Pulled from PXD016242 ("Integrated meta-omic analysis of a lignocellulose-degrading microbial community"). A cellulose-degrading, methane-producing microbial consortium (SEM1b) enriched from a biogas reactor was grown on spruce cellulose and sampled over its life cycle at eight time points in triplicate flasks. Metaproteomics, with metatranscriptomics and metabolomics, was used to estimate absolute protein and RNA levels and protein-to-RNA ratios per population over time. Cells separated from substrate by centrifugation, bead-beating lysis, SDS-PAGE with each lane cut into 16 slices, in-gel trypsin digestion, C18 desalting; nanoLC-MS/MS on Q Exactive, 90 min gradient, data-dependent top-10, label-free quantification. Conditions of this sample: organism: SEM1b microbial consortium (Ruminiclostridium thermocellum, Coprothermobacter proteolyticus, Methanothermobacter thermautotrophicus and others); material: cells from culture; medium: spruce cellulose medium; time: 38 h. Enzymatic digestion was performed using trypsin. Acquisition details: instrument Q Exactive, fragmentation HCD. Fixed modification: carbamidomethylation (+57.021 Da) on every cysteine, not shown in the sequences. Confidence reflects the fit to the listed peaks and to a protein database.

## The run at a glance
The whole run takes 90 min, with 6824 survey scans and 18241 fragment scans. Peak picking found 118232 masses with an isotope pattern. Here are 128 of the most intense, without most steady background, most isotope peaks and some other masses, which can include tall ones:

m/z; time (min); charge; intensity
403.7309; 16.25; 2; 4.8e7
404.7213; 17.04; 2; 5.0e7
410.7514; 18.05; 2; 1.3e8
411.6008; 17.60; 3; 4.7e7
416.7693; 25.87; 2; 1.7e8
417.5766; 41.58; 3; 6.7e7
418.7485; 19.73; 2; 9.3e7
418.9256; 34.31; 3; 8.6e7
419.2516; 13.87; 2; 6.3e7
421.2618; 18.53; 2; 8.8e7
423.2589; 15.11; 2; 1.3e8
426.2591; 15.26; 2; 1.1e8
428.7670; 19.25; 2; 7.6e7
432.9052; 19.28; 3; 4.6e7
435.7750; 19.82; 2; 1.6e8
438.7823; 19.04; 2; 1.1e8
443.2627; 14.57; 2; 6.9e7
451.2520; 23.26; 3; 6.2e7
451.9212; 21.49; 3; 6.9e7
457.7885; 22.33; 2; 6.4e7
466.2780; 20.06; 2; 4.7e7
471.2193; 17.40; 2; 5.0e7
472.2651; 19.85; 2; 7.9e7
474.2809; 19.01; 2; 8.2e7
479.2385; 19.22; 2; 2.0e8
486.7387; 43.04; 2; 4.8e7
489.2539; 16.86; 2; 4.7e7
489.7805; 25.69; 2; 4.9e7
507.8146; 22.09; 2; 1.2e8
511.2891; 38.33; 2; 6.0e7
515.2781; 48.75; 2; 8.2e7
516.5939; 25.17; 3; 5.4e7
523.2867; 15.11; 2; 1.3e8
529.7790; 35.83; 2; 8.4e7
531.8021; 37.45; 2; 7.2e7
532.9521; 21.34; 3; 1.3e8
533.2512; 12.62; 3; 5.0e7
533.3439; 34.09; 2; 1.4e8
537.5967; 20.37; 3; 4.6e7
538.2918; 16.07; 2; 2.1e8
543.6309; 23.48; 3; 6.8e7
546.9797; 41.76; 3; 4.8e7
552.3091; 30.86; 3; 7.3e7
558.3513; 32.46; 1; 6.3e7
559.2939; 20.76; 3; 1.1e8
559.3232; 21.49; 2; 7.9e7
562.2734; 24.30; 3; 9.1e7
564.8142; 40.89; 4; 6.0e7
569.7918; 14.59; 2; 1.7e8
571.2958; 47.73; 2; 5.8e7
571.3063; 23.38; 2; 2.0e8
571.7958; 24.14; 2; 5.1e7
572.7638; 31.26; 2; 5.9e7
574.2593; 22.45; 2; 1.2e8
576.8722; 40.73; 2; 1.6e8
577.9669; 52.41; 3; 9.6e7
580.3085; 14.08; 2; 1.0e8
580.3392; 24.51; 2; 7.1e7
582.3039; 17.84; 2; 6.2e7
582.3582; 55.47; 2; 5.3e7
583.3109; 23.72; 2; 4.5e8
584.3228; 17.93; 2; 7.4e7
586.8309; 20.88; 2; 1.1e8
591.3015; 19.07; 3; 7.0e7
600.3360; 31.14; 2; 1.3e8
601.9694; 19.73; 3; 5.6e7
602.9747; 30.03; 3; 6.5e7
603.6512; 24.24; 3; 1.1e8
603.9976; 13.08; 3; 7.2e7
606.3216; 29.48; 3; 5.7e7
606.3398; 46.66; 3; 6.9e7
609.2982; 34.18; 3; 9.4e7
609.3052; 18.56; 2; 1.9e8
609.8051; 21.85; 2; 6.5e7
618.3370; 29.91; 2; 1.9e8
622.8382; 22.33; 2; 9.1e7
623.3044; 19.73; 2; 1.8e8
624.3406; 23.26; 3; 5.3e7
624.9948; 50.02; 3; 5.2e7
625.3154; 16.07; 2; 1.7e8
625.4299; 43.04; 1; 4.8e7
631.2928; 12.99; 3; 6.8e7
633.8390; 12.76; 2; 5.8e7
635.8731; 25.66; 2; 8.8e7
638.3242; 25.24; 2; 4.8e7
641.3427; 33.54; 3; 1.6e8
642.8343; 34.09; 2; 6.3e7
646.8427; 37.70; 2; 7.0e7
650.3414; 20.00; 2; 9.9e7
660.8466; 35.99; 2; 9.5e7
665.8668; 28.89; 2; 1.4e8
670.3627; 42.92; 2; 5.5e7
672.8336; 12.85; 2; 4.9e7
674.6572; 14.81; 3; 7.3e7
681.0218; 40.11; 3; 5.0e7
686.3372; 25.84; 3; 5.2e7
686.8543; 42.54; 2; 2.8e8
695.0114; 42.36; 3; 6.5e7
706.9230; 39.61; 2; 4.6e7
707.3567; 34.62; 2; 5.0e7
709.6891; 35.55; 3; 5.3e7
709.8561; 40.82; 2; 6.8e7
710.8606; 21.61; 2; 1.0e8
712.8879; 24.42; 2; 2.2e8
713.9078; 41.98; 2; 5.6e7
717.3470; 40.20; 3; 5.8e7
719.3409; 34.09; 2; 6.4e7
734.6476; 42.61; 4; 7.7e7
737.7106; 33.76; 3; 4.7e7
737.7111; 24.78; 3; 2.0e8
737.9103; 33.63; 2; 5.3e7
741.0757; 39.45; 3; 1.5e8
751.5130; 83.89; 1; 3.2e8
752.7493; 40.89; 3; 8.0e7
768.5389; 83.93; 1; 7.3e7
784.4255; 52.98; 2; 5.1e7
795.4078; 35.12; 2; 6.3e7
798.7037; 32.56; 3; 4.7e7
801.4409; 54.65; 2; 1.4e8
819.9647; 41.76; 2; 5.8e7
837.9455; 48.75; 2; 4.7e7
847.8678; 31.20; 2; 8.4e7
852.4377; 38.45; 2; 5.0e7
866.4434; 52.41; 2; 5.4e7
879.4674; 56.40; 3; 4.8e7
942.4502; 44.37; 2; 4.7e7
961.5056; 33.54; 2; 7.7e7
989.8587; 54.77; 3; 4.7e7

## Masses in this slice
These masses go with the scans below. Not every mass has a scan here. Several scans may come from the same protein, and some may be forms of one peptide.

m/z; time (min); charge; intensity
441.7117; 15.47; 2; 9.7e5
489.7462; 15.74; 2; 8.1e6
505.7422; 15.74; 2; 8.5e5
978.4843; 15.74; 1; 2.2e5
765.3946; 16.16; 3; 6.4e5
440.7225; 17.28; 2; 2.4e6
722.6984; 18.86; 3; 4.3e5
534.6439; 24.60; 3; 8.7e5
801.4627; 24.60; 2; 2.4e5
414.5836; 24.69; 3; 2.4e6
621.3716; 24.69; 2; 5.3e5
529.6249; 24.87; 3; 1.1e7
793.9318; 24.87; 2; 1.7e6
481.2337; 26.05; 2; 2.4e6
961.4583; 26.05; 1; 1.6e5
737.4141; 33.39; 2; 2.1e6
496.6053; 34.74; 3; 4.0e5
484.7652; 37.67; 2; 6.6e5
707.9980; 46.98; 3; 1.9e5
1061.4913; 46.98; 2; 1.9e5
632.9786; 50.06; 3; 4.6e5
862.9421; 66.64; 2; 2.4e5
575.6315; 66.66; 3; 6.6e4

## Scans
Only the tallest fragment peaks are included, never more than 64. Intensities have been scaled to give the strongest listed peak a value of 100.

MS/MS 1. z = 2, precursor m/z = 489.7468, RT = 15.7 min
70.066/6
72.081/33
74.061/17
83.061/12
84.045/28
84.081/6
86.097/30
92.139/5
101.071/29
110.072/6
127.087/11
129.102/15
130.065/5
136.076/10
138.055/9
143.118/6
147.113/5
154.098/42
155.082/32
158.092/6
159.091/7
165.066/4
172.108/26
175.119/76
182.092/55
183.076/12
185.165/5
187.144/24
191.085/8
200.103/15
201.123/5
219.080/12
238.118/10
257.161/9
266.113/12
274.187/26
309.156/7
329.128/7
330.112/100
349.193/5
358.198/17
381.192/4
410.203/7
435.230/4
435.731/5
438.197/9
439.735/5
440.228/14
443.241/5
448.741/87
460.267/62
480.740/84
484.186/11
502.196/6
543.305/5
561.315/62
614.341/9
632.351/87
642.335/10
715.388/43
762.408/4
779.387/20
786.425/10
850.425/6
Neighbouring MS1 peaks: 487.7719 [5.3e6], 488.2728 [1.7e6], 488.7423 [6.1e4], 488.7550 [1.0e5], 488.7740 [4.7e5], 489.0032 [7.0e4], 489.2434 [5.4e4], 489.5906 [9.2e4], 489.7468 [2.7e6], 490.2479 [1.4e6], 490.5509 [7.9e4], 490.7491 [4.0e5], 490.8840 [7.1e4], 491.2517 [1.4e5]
Fragment annotation: 175.119 = y1, 274.187 = y2, 460.267 = y3, 561.315 = y4, 632.351 = y5, 779.387 = y6, 850.425 = y7, 200.103 = b2, 158.092 = y1-NH3, 257.161 = y2-NH3, 443.241 = y3-NH3, 543.305 = y4-H2O, 614.341 = y5-H2O, 715.388 = y6-CH4SO, 381.192 = y6-H2O++, 786.425 = y7-CH4SO, 182.092 = b2-H2O, 183.076 = b2-NH3, 329.128 = b3-H2O, 330.112 = b3-NH3, 502.196 = b5-NH3, 101.071 = a1, 172.108 = a2, 480.740 = prec-H2O++, 191.085 = internal AM(+15.99)-CO, 219.080 = internal AM(+15.99), 72.081 = V immonium, 74.061 = T immonium, 84.045 = Q-NH3 immonium, 159.091 = W immonium
Suggested sequence: QAM(+15.99)ATWVR
How sure: secure
Protein: Uroporphyrinogen decarboxylase (URO-D) domain-containing protein (TEPIRE1_0326, U4QKJ7, Tepidanaerobacter acetatoxydans)

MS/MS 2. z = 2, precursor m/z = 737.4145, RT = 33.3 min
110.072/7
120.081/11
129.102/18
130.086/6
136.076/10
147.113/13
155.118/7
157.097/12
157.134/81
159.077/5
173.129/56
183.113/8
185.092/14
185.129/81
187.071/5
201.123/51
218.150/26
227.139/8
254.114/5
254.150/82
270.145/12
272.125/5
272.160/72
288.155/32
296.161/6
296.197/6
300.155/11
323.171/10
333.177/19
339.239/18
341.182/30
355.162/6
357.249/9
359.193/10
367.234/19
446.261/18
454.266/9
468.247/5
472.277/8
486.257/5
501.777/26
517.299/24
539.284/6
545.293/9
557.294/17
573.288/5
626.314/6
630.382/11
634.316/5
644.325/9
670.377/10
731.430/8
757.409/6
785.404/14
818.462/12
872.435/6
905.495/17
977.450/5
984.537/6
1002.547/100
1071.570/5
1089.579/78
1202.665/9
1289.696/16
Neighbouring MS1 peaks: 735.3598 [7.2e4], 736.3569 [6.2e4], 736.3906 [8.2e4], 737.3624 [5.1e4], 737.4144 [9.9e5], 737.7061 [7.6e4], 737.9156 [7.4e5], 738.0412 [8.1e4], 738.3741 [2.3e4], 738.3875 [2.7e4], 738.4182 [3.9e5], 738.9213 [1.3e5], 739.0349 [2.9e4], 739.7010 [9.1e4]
Fragment annotation: 147.113 = y1, 218.150 = y2, 333.177 = y3, 446.261 = y4, 517.299 = y5, 630.382 = y6, 731.430 = y7, 818.462 = y8, 905.495 = y9, 1002.547 = y10, 501.777 = y10++, 1089.579 = y11, 545.293 = y11++, 1202.665 = y12, 1289.696 = y13, 185.129 = b2, 272.160 = b3, 472.277 = b5, 129.102 = y1-H2O, 130.086 = y1-NH3, 201.123 = y2-NH3, 984.537 = y10-H2O, 1071.570 = y11-H2O, 254.150 = b3-H2O, 367.234 = b4-H2O, 454.266 = b5-H2O, 157.134 = a2, 157.097 = internal SP-CO, 159.077 = internal DA-CO, 185.092 = internal SP, 187.071 = internal DA, 254.114 = internal SPS-H2O, 270.145 = internal SIS-H2O, 272.125 = internal SPS, 288.155 = internal SIS, 300.155 = internal AID, 486.257 = internal PSSTL, 557.294 = internal PSSTLA
Suggested sequence: ALSISPSSTLAIDAK
How sure: secure
Protein: Aminotransferase (Cthe_0755, A3DDG1, Acetivibrio thermocellus)

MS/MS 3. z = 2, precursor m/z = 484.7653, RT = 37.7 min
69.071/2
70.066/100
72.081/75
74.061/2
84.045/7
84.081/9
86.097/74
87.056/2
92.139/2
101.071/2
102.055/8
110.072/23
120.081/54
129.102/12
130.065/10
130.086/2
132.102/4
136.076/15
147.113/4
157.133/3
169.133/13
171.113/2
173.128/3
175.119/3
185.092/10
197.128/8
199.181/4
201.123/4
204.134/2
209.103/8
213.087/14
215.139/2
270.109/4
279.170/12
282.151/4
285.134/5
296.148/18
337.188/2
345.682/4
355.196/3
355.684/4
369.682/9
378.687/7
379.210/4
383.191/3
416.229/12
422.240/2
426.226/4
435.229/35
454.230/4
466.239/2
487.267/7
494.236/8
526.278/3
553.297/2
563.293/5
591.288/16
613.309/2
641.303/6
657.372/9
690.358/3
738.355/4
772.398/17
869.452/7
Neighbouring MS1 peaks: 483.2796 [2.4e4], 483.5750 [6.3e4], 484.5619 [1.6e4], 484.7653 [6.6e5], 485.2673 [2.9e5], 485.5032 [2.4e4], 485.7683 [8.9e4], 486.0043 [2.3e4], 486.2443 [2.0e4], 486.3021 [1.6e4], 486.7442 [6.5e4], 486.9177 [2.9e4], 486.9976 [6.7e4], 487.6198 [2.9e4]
Fragment annotation: none
Suggested sequence: none found

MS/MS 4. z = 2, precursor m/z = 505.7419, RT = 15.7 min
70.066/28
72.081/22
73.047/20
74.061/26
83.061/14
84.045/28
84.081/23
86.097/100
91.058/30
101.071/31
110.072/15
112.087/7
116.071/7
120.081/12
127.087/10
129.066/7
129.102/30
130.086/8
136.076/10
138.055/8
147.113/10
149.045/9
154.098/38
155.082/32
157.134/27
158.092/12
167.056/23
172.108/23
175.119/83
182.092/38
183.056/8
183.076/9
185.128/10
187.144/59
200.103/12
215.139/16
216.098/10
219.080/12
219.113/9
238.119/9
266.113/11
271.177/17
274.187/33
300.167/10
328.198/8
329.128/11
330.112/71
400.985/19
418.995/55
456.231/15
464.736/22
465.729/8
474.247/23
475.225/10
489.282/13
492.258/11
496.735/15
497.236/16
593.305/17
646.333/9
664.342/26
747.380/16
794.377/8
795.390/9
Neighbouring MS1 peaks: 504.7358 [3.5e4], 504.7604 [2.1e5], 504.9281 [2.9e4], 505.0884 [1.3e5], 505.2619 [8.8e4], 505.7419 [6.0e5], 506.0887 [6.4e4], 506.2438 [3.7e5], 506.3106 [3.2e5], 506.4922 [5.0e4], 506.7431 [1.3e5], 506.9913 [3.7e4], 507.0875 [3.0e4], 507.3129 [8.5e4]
Compared with scan 1, the neutral mass is about 31.99 Da heavier. Recurring here: scan 1's b2, y1 and y2. Moved by the same mass: that scan's y3 to 492.258, y4 to 593.305, y5 to 664.342.
Fragment annotation: 175.119 = y1, 274.187 = y2, 492.258 = y3, 593.305 = y4, 664.342 = y5, 200.103 = b2, 158.092 = y1-NH3, 474.247 = y3-H2O, 475.225 = y3-NH3, 646.333 = y5-H2O, 747.380 = y6-CH4SO, 182.092 = b2-H2O, 183.076 = b2-NH3, 329.128 = b3-H2O, 330.112 = b3-NH3, 101.071 = a1, 172.108 = a2, 496.735 = prec-H2O++, 72.081 = V immonium, 74.061 = T immonium, 84.045 = Q-NH3 immonium, 112.087 = R-NH3 immonium, 497.236 = prec-H2O++ iso1
Suggested sequence: QAM(+15.99)ATW(+31.99)VR
How sure: probable
Protein: Uroporphyrinogen decarboxylase (URO-D) domain-containing protein (TEPIRE1_0326, U4QKJ7, Tepidanaerobacter acetatoxydans)

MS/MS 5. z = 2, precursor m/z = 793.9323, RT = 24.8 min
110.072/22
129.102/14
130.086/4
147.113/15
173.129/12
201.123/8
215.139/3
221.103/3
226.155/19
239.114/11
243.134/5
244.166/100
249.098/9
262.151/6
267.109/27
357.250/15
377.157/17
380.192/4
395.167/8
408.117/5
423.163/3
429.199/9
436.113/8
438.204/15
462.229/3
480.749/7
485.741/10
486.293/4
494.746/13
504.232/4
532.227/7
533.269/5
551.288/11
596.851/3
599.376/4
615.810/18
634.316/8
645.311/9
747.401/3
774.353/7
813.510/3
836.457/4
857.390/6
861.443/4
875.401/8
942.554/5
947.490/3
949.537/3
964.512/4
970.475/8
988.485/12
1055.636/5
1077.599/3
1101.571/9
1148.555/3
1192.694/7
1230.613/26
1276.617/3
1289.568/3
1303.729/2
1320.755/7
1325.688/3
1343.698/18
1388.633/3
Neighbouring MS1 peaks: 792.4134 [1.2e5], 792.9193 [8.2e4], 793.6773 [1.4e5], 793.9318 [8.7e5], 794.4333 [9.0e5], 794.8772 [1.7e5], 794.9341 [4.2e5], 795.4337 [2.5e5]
Fragment annotation: 147.113 = y1, 244.166 = y2, 357.250 = y3, 486.293 = y4, 599.376 = y5, 813.510 = y7, 942.554 = y8, 1055.636 = y9, 1192.694 = y10, 596.851 = y10++, 1320.755 = y11, 267.109 = b2, 395.167 = b3, 532.227 = b4, 645.311 = b5, 774.353 = b6, 875.401 = b7, 438.204 = b7++, 988.485 = b8, 494.746 = b8++, 1101.571 = b9, 551.288 = b9++, 1230.613 = b10, 615.810 = b10++, 1343.698 = b11, 129.102 = y1-H2O, 130.086 = y1-NH3, 226.155 = y2-H2O, 1303.729 = y11-NH3, 249.098 = b2-H2O, 377.157 = b3-H2O, 857.390 = b7-H2O, 429.199 = b7-H2O++, 970.475 = b8-H2O, 485.741 = b8-H2O++, 1325.688 = b11-H2O, 239.114 = a2, 504.232 = a4, 215.139 = internal TI, 243.134 = internal LE, 380.192 = internal HLE, 110.072 = H immonium
Suggested sequence: HEQHLETILELPK
How sure: secure
Protein: Uroporphyrinogen decarboxylase (URO-D) domain-containing protein (TEPIRE1_0326, U4QKJ7, Tepidanaerobacter acetatoxydans)

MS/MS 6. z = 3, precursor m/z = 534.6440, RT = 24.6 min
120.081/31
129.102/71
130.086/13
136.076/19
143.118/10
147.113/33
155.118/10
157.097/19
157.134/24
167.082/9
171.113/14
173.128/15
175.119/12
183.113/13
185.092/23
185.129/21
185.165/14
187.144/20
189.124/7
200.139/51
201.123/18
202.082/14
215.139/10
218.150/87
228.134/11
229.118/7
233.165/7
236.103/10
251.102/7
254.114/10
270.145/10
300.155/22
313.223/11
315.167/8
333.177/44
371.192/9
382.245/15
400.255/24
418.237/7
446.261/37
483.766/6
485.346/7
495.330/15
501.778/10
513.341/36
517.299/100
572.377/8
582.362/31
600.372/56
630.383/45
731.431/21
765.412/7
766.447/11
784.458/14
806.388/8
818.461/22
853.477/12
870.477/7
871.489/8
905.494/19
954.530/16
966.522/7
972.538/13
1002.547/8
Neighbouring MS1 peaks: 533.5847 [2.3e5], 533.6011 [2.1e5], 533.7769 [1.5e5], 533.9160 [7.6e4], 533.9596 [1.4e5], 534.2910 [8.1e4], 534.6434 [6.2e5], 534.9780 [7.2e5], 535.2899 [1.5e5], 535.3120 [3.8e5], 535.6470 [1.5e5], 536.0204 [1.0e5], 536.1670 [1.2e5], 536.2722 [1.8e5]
Against scan 2, this peptide measures about 128.10 Da heavier. The peaks in common include that scan's y4, y5, y6, y7, y8, y9, y10 and y10++. Moved by the same mass: scan 2's b2 to 313.223 (b3 here), b3 to 400.255 (b4 here), b5 to 600.372 (b6 here).
Fragment annotation: 147.113 = y1, 218.150 = y2, 333.177 = y3, 446.261 = y4, 517.299 = y5, 630.383 = y6, 731.431 = y7, 818.461 = y8, 905.494 = y9, 1002.547 = y10, 501.778 = y10++, 200.139 = b2, 313.223 = b3, 400.255 = b4, 513.341 = b5, 600.372 = b6, 784.458 = b8, 871.489 = b9, 972.538 = b10, 129.102 = y1-H2O, 130.086 = y1-NH3, 201.123 = y2-NH3, 315.167 = y3-H2O, 183.113 = b2-NH3, 382.245 = b4-H2O, 495.330 = b5-H2O, 582.362 = b6-H2O, 766.447 = b8-H2O, 853.477 = b9-H2O, 954.530 = b10-H2O, 485.346 = a5, 572.377 = a6, 157.097 = internal SP-CO, 157.134 = internal AL-CO, 167.082 = internal SP-H2O, 185.092 = internal SP, 185.129 = internal AL, 187.144 = internal TL-CO, 215.139 = internal TL, 229.118 = internal ID, 300.155 = internal AID, 371.192 = internal AIDA
Suggested sequence: KALSISPSSTLAIDAK
How sure: secure
Protein: Aminotransferase (Cthe_0755, A3DDG1, Acetivibrio thermocellus)

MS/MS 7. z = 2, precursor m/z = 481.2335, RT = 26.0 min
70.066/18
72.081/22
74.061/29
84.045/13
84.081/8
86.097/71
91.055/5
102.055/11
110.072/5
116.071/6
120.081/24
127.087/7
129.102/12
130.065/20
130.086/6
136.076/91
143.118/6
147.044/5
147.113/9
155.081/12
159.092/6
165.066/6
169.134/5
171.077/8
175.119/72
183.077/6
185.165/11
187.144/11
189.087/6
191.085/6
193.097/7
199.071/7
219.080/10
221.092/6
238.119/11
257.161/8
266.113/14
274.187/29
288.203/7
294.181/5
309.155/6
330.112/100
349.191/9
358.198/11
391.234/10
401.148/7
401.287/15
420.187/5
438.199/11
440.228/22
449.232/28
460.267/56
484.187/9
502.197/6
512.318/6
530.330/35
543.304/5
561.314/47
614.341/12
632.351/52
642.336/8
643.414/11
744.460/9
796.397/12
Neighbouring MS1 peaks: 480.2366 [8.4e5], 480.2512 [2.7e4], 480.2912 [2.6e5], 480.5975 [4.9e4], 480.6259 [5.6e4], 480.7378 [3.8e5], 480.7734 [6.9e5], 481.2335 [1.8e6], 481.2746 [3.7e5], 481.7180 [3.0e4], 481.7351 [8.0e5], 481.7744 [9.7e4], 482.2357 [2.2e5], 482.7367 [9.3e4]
Relative to scan 1, the neutral mass is about 17.03 Da lighter. Shared peaks include scan 1's y1, y2, y3, y4 and y5. Shifted by that mass: that scan's b2 to 183.077.
Fragment annotation: 175.119 = y1, 274.187 = y2, 460.267 = y3, 561.314 = y4, 632.351 = y5, 183.077 = b2, 330.112 = b3, 401.148 = b4, 502.197 = b5, 257.161 = y2-NH3, 543.304 = y4-H2O, 614.341 = y5-H2O, 165.066 = b2-H2O, 266.113 = b3-CH4SO, 438.199 = b5-CH4SO, 484.187 = b5-H2O, 84.045 = a1, 155.081 = a2, 449.232 = prec-CH4SO++, 191.085 = internal AM(+15.99)-CO, 219.080 = internal AM(+15.99), 72.081 = V immonium, 74.061 = T immonium, 159.092 = W immonium
Suggested sequence: (-17.03)-QAM(+15.99)ATWVR
How sure: secure
Protein: Uroporphyrinogen decarboxylase (URO-D) domain-containing protein (TEPIRE1_0326, U4QKJ7, Tepidanaerobacter acetatoxydans)

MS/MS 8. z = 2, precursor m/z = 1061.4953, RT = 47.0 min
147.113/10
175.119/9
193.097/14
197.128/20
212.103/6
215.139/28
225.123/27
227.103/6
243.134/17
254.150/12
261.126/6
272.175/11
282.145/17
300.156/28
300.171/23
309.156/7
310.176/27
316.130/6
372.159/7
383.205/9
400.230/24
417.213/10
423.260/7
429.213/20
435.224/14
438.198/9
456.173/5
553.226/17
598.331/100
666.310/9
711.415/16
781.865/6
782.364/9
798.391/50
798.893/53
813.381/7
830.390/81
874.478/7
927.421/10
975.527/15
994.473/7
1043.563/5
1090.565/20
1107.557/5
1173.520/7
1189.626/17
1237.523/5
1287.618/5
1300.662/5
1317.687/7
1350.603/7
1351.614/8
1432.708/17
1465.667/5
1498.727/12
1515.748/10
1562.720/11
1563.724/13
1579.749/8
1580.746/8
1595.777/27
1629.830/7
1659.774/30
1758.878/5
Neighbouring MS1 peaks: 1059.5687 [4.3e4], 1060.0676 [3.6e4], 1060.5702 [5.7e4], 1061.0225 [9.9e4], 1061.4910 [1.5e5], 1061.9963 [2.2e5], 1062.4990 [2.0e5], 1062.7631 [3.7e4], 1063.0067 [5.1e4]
Fragment annotation: 147.113 = y1, 310.176 = y2, 423.260 = y3, 994.473 = y7, 1107.557 = y8, 1351.614 = y10, 1465.667 = y11, 1562.720 = y12, 781.865 = y12++, 1659.774 = y13, 830.390 = y13++, 243.134 = b2, 300.156 = b3, 1043.563 = y8-CH4SO, 1287.618 = y10-CH4SO, 1498.727 = y12-CH4SO, 1595.777 = y13-CH4SO, 798.391 = y13-CH4SO++, 225.123 = b2-H2O, 282.145 = b3-H2O, 215.139 = a2, 309.156 = internal PPN, 438.198 = internal PPNE, 456.173 = internal PNED, 553.226 = internal PPNED, 666.310 = internal PPNEDL, 782.364 = y12++ iso1, 798.893 = y13-CH4SO++ iso1, 1563.724 = y12 iso1
Suggested sequence: EIGYPPNEDLFNYM(+15.99)IYK
How sure: secure
Protein: Methyltransferase MtaA/CmuA family (Cthe_2785, A3DJ55, Acetivibrio thermocellus)

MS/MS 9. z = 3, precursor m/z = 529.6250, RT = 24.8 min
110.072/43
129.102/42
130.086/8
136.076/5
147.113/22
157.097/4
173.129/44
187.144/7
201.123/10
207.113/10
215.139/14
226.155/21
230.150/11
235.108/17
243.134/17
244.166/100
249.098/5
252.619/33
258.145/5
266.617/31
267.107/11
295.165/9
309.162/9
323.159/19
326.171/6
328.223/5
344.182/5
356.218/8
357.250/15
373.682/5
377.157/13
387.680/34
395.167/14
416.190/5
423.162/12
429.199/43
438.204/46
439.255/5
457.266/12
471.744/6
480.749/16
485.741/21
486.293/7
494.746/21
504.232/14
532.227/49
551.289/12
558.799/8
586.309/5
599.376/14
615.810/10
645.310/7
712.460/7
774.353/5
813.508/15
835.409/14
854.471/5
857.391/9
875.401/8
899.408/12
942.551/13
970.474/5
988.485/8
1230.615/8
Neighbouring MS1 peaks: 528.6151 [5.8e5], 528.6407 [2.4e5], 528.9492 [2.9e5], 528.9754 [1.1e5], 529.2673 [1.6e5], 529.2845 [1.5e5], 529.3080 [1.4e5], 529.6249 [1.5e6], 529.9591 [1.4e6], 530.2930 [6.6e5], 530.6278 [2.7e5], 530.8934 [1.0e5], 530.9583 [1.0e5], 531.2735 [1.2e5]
Same neutral mass as scan 5, at another charge and at about the same time. The peaks in common include that scan's b10++, y1, y2, y3, y4, y5, y7 and y8.
Fragment annotation: 147.113 = y1, 244.166 = y2, 357.250 = y3, 486.293 = y4, 599.376 = y5, 712.460 = y6, 813.508 = y7, 942.551 = y8, 267.107 = b2, 395.167 = b3, 532.227 = b4, 266.617 = b4++, 645.310 = b5, 323.159 = b5++, 774.353 = b6, 387.680 = b6++, 875.401 = b7, 438.204 = b7++, 988.485 = b8, 494.746 = b8++, 551.289 = b9++, 1230.615 = b10, 615.810 = b10++, 129.102 = y1-H2O, 130.086 = y1-NH3, 226.155 = y2-H2O, 249.098 = b2-H2O, 377.157 = b3-H2O, 857.391 = b7-H2O, 429.199 = b7-H2O++, 970.474 = b8-H2O, 485.741 = b8-H2O++, 504.232 = a4, 187.144 = internal TI-CO, 215.139 = internal TI, 243.134 = internal LE, 326.171 = internal LET-H2O, 328.223 = internal TIL, 344.182 = internal LET, 356.218 = internal ILE, 457.266 = internal LETI, 110.072 = H immonium
Suggested sequence: HEQHLETILELPK
How sure: secure
Protein: Uroporphyrinogen decarboxylase (URO-D) domain-containing protein (TEPIRE1_0326, U4QKJ7, Tepidanaerobacter acetatoxydans)

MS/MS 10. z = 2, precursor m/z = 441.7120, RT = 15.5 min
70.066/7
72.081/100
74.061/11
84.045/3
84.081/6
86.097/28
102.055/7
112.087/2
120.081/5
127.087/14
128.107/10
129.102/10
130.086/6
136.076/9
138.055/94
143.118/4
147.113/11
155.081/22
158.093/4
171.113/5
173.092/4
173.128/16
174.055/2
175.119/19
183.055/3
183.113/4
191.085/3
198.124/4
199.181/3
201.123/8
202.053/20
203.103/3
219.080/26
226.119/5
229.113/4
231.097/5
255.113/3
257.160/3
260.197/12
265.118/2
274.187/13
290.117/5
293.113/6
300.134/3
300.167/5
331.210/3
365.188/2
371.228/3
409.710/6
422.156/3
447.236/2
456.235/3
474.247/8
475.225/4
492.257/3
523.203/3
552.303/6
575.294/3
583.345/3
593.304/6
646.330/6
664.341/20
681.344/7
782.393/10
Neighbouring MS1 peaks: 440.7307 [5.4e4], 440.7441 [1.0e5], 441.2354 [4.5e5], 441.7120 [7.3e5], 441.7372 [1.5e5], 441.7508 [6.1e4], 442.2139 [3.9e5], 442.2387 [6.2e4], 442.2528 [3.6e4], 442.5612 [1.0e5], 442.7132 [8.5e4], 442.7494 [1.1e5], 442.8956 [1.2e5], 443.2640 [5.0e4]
Relative to scan 4, the neutral mass is about 128.06 Da lighter. Shared peaks include that scan's y1, y2, y3, y4 and y5.
Fragment annotation: 175.119 = y1, 274.187 = y2, 492.257 = y3, 593.304 = y4, 664.341 = y5, 219.080 = b2, 290.117 = b3, 158.093 = y1-NH3, 257.160 = y2-NH3, 474.247 = y3-H2O, 475.225 = y3-NH3, 575.294 = y4-H2O, 646.330 = y5-H2O, 155.081 = b2-CH4SO, 226.119 = b3-CH4SO, 191.085 = a2, 409.710 = prec-CH4SO++, 72.081 = V immonium, 74.061 = T immonium, 112.087 = R-NH3 immonium
Suggested sequence: AM(+15.99)ATW(+31.99)VR
How sure: probable
Protein: Uroporphyrinogen decarboxylase (URO-D) domain-containing protein (TEPIRE1_0326, U4QKJ7, Tepidanaerobacter acetatoxydans)

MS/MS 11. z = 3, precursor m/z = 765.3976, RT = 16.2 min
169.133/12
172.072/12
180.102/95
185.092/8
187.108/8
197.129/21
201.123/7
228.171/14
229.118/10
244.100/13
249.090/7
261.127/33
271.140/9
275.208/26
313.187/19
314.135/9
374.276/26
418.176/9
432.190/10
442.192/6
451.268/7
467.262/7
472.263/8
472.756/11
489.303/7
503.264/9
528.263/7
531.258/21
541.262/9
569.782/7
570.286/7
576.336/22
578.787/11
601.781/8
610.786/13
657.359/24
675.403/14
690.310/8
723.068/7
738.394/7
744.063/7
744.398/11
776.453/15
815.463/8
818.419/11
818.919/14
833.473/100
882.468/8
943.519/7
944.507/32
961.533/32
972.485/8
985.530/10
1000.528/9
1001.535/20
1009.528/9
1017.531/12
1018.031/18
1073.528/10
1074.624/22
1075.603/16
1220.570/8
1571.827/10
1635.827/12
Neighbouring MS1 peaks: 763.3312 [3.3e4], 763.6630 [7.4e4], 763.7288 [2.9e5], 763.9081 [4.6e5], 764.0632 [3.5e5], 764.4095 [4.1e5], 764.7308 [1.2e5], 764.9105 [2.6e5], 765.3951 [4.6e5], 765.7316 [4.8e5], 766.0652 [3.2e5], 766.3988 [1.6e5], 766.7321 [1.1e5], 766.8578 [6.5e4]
Fragment annotation: 275.208 = y2, 374.276 = y3, 489.303 = y4, 576.336 = y5, 675.403 = y6, 776.453 = y7, 833.473 = y8, 961.533 = y9, 1074.624 = y10, 1635.827 = y15, 818.419 = y15++, 882.468 = y16++, 1017.531 = y19++, 261.127 = b2, 432.190 = b4, 531.258 = b5, 972.485 = b9, 1073.528 = b10, 1220.570 = b11, 610.786 = b11++, 815.463 = y8-H2O, 943.519 = y9-H2O, 944.507 = y9-NH3, 472.263 = y9-H2O++, 472.756 = y9-NH3++, 1571.827 = y15-CH4SO, 985.530 = y19-CH4SO++, 197.129 = b2-CH4SO, 467.262 = b5-CH4SO, 738.394 = b7-H2O, 1009.528 = b10-CH4SO, 528.263 = b10-H2O++, 601.781 = b11-H2O++, 503.264 = a5, 744.063 = prec-CH4SO+++, 172.072 = internal GN, 185.092 = internal PS, 187.108 = internal VS, 201.123 = internal TV, 228.171 = internal VK, 249.090 = internal TM(+15.99), 271.140 = internal GNV, 313.187 = internal KPS, 314.135 = internal PSE, 418.176 = internal M(+15.99)GNV, 744.398 = prec-CH4SO+++ iso1, 818.919 = y15++ iso1, 1018.031 = y19++ iso1
Suggested sequence: LM(+15.99)GNVKPSETM(+15.99)LQGTVSDVKK
How sure: secure
Protein: Methyltransferase MtaA/CmuA family (Cthe_2785, A3DJ55, Acetivibrio thermocellus)

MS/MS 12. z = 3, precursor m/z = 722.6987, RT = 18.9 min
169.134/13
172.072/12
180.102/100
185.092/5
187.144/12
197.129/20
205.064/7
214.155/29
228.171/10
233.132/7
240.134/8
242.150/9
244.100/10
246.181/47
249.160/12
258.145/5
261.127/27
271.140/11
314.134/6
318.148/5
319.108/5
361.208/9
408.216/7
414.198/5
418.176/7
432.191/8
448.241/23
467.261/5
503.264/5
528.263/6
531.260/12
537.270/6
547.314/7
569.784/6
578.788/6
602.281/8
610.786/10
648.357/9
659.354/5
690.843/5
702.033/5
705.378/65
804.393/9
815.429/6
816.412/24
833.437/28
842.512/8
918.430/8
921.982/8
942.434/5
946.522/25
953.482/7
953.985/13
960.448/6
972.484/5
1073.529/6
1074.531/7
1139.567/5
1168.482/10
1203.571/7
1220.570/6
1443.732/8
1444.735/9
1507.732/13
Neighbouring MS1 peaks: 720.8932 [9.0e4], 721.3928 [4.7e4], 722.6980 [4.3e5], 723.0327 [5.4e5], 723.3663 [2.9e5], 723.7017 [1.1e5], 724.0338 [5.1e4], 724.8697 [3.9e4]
Relative to scan 11, this peptide measures about 128.10 Da lighter. Recurring here: scan 11's b2, b4, b5, b9, b10, b11 and b11++. Moved by the same mass: that scan's y3 to 246.181 (y2 here), y4 to 361.208 (y3 here), y5 to 448.241 (y4 here), y6 to 547.314 (y5 here), y7 to 648.357 (y6 here).
Fragment annotation: 246.181 = y2, 361.208 = y3, 448.241 = y4, 547.314 = y5, 648.357 = y6, 705.378 = y7, 833.437 = y8, 946.522 = y9, 1507.732 = y14, 953.482 = y18++, 261.127 = b2, 318.148 = b3, 432.191 = b4, 531.260 = b5, 659.354 = b6, 972.484 = b9, 1073.529 = b10, 537.270 = b10++, 1220.570 = b11, 610.786 = b11++, 228.171 = y2-H2O, 815.429 = y8-H2O, 816.412 = y8-NH3, 408.216 = y8-H2O++, 1443.732 = y14-CH4SO, 197.129 = b2-CH4SO, 467.261 = b5-CH4SO, 528.263 = b10-H2O++, 233.132 = a2, 503.264 = a5, 172.072 = internal GN, 185.092 = internal PS, 205.064 = internal M(+15.99)G, 214.155 = internal LQ-CO, 240.134 = internal GTV-H2O, 242.150 = internal LQ, 258.145 = internal GTV, 271.140 = internal GNV, 314.134 = internal PSE, 319.108 = internal M(+15.99)GN, 418.176 = internal M(+15.99)GNV, 953.985 = y18++ iso1, 1074.531 = b10 iso1, 1444.735 = y14-CH4SO iso1
Suggested sequence: LM(+15.99)GNVKPSETM(+15.99)LQGTVSDVK
How sure: secure
Protein: Methyltransferase MtaA/CmuA family (Cthe_2785, A3DJ55, Acetivibrio thermocellus)

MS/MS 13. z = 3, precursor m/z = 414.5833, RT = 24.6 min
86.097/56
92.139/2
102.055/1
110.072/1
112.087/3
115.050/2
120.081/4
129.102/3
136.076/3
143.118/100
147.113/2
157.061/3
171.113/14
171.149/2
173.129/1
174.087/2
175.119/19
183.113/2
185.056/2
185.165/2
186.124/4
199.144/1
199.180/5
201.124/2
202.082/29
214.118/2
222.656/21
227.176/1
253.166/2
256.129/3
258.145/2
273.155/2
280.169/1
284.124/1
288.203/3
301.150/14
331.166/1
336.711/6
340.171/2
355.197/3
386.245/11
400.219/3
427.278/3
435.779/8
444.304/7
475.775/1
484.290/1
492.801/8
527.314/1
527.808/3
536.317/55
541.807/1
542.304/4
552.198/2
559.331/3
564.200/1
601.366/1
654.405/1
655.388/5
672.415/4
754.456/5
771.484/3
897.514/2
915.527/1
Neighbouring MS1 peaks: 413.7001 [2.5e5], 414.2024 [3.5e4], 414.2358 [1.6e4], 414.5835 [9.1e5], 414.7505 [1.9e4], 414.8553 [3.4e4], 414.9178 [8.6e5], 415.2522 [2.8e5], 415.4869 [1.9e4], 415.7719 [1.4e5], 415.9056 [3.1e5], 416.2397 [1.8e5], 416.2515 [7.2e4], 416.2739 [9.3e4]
Fragment annotation: 175.119 = y1, 444.304 = y3, 222.656 = y3++, 559.331 = y4, 280.169 = y4++, 672.415 = y5, 336.711 = y5++, 771.484 = y6, 386.245 = y6++, 435.779 = y7++, 492.801 = y8++, 536.317 = y9++, 171.113 = b2, 258.145 = b3, 427.278 = y3-NH3, 542.304 = y4-NH3, 654.405 = y5-H2O, 655.388 = y5-NH3, 754.456 = y6-NH3, 484.290 = y8-NH3++, 527.314 = y9-H2O++, 527.808 = y9-NH3++, 143.118 = a2, 171.149 = internal VV-CO, 173.129 = internal IS-CO, 174.087 = internal SN-CO, 183.113 = internal IS-H2O, 186.124 = internal NV-CO, 199.144 = internal VV, 201.124 = internal IS, 202.082 = internal SN, 214.118 = internal NV, 301.150 = internal SNV, 400.219 = internal SNVV, 86.097 = L/I immonium, 112.087 = R-NH3 immonium
Suggested sequence: GISNVVLDIRR
How sure: secure
Protein: Uroporphyrinogen decarboxylase (URO-D) domain-containing protein (TEPIRE1_0326, U4QKJ7, Tepidanaerobacter acetatoxydans)

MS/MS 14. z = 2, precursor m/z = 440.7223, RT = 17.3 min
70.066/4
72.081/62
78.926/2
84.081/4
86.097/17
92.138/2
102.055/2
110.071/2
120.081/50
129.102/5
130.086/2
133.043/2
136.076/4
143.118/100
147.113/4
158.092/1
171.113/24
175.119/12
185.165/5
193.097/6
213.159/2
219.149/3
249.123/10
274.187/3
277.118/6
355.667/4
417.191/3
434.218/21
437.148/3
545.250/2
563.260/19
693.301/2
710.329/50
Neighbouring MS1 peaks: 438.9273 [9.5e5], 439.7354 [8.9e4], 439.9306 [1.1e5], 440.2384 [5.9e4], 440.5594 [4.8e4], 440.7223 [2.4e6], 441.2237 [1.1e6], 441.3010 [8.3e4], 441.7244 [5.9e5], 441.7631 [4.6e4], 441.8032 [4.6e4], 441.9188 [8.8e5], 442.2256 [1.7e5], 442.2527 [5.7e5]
Fragment annotation: 175.119 = y1, 274.187 = y2, 434.218 = y3, 563.260 = y4, 710.329 = y5, 355.667 = y5++, 171.113 = b2, 158.092 = y1-NH3, 417.191 = y3-NH3, 545.250 = y4-H2O, 693.301 = y5-NH3, 143.118 = a2, 249.123 = internal FE-CO, 277.118 = internal FE, 437.148 = internal FEC, 72.081 = V immonium, 102.055 = E immonium, 120.081 = F immonium, 133.043 = C(cam) immonium
Suggested sequence: AVFECVR
How sure: secure
Protein: Methyltransferase MtaA/CmuA family (Cthe_2785, A3DJ55, Acetivibrio thermocellus)

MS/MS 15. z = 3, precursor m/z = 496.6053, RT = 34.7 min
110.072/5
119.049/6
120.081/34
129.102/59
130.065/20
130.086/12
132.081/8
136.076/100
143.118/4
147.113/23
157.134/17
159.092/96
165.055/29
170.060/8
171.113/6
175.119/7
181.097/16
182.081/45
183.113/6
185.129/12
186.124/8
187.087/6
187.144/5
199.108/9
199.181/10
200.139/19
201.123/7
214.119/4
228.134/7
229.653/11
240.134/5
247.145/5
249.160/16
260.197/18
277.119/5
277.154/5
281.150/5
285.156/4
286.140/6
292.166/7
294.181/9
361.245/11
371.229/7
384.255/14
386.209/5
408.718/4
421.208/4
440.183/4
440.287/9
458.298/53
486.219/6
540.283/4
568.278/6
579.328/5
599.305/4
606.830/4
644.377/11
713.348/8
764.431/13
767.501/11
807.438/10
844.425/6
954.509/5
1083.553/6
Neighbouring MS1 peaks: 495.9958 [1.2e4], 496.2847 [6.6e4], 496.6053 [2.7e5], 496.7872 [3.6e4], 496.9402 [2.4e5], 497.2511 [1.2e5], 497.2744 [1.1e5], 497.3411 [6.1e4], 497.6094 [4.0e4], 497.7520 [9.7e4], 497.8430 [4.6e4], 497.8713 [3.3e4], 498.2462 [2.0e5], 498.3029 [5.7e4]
Fragment annotation: 147.113 = y1, 260.197 = y2, 361.245 = y3, 458.298 = y4, 229.653 = y4++, 644.377 = y5, 807.438 = y6, 954.509 = y7, 1083.553 = y8, 277.154 = b2, 844.425 = b6, 129.102 = y1-H2O, 130.086 = y1-NH3, 440.287 = y4-H2O, 249.160 = a2, 171.113 = internal PT-CO, 181.097 = internal PT-H2O, 199.108 = internal PT, 277.119 = internal EF, 292.166 = internal YK, 421.208 = internal YKE, 440.183 = internal EFY, 568.278 = internal YKEF, 120.081 = F immonium, 136.076 = Y immonium, 159.092 = W immonium
Suggested sequence: LYKEFYWPTLK
How sure: secure
Protein: Uroporphyrinogen decarboxylase (URO-D) domain-containing protein (TEPIRE1_0326, U4QKJ7, Tepidanaerobacter acetatoxydans)

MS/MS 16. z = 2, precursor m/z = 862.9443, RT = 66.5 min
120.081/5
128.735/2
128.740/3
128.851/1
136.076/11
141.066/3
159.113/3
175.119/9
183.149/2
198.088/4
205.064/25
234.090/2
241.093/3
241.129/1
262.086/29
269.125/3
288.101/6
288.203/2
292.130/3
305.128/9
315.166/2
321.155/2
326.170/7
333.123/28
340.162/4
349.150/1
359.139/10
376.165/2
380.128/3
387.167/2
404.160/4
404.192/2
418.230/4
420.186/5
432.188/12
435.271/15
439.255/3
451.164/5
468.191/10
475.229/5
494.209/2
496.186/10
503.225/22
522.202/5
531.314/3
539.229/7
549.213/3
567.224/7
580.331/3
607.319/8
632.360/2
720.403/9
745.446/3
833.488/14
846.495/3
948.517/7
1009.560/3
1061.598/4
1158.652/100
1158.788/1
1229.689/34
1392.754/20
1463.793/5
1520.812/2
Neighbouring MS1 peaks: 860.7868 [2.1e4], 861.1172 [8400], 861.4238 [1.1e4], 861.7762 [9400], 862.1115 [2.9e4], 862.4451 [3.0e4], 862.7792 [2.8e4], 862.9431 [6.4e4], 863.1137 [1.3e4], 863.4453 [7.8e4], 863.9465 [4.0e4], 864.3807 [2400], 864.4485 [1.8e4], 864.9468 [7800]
Fragment annotation: 175.119 = y1, 288.203 = y2, 435.271 = y3, 607.319 = y5, 720.403 = y6, 833.488 = y7, 948.517 = y8, 1061.598 = y9, 1158.652 = y10, 1229.689 = y11, 1392.754 = y12, 1463.793 = y13, 1520.812 = y14, 205.064 = b2, 262.086 = b3, 333.123 = b4, 496.186 = b5, 567.224 = b6, 141.066 = b2-CH4SO, 198.088 = b3-CH4SO, 269.125 = b4-CH4SO, 432.188 = b5-CH4SO, 503.225 = b6-CH4SO, 549.213 = b6-H2O, 234.090 = a3, 305.128 = a4, 468.191 = a5, 539.229 = a6, 292.130 = internal GAY, 326.170 = internal PLD, 349.150 = internal GGAY, 439.255 = internal PLDI, 120.081 = F immonium, 136.076 = Y immonium
Suggested sequence: M(+15.99)GGAYAPLDIIGDFLR
How sure: secure
Protein: Uroporphyrinogen decarboxylase (URO-D) domain-containing protein (TEPIRE1_0326, U4QKJ7, Tepidanaerobacter acetatoxydans)

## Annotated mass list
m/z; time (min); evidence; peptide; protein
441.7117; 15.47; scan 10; AM(+15.99)ATW(+31.99)VR; Uroporphyrinogen decarboxylase (URO-D) domain-containing protein (U4QKJ7)
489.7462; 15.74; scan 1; QAM(+15.99)ATWVR; Uroporphyrinogen decarboxylase (URO-D) domain-containing protein (U4QKJ7)
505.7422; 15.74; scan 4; QAM(+15.99)ATW(+31.99)VR; Uroporphyrinogen decarboxylase (URO-D) domain-containing protein (U4QKJ7)
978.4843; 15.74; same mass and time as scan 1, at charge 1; QAM(+15.99)ATWVR; Uroporphyrinogen decarboxylase (URO-D) domain-containing protein (U4QKJ7)
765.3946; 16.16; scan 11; LM(+15.99)GNVKPSETM(+15.99)LQGTVSDVKK; Methyltransferase MtaA/CmuA family (A3DJ55)
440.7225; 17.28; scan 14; AVFECVR; Methyltransferase MtaA/CmuA family (A3DJ55)
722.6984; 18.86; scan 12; LM(+15.99)GNVKPSETM(+15.99)LQGTVSDVK; Methyltransferase MtaA/CmuA family (A3DJ55)
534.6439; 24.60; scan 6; KALSISPSSTLAIDAK; Aminotransferase (A3DDG1)
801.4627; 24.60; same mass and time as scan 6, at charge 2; KALSISPSSTLAIDAK; Aminotransferase (A3DDG1)
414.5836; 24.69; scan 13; GISNVVLDIRR; Uroporphyrinogen decarboxylase (URO-D) domain-containing protein (U4QKJ7)
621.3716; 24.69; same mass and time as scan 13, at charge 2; GISNVVLDIRR; Uroporphyrinogen decarboxylase (URO-D) domain-containing protein (U4QKJ7)
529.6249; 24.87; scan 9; HEQHLETILELPK; Uroporphyrinogen decarboxylase (URO-D) domain-containing protein (U4QKJ7)
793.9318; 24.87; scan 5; HEQHLETILELPK; Uroporphyrinogen decarboxylase (URO-D) domain-containing protein (U4QKJ7)
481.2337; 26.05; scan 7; (-17.03)-QAM(+15.99)ATWVR; Uroporphyrinogen decarboxylase (URO-D) domain-containing protein (U4QKJ7)
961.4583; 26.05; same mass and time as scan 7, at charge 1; (-17.03)-QAM(+15.99)ATWVR; Uroporphyrinogen decarboxylase (URO-D) domain-containing protein (U4QKJ7)
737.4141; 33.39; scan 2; ALSISPSSTLAIDAK; Aminotransferase (A3DDG1)
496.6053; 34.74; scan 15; LYKEFYWPTLK; Uroporphyrinogen decarboxylase (URO-D) domain-containing protein (U4QKJ7)
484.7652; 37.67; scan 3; unknown; -
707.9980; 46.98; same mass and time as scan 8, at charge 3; EIGYPPNEDLFNYM(+15.99)IYK; Methyltransferase MtaA/CmuA family (A3DJ55)
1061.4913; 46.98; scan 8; EIGYPPNEDLFNYM(+15.99)IYK; Methyltransferase MtaA/CmuA family (A3DJ55)
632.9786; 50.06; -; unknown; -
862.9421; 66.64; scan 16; M(+15.99)GGAYAPLDIIGDFLR; Uroporphyrinogen decarboxylase (URO-D) domain-containing protein (U4QKJ7)
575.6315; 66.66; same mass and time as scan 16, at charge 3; M(+15.99)GGAYAPLDIIGDFLR; Uroporphyrinogen decarboxylase (URO-D) domain-containing protein (U4QKJ7)

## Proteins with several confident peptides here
- Scans 1, 4, 5, 7, 9, 10, 13, 15 and 16: 6 peptides of Uroporphyrinogen decarboxylase (URO-D) domain-containing protein (TEPIRE1_0326, U4QKJ7, Tepidanaerobacter acetatoxydans). These scans cover residues 172-179, 208-234, 279-289 and 310-322 of its 410 residues.
- Scans 2 and 6: 2 peptides of Aminotransferase (Cthe_0755, A3DDG1, Acetivibrio thermocellus). These scans cover residues 6-21 of its 395 residues.
- Scans 8, 11, 12 and 14: 4 peptides of Methyltransferase MtaA/CmuA family (Cthe_2785, A3DJ55, Acetivibrio thermocellus). These scans cover residues 279-306 and 341-357 of its 372 residues.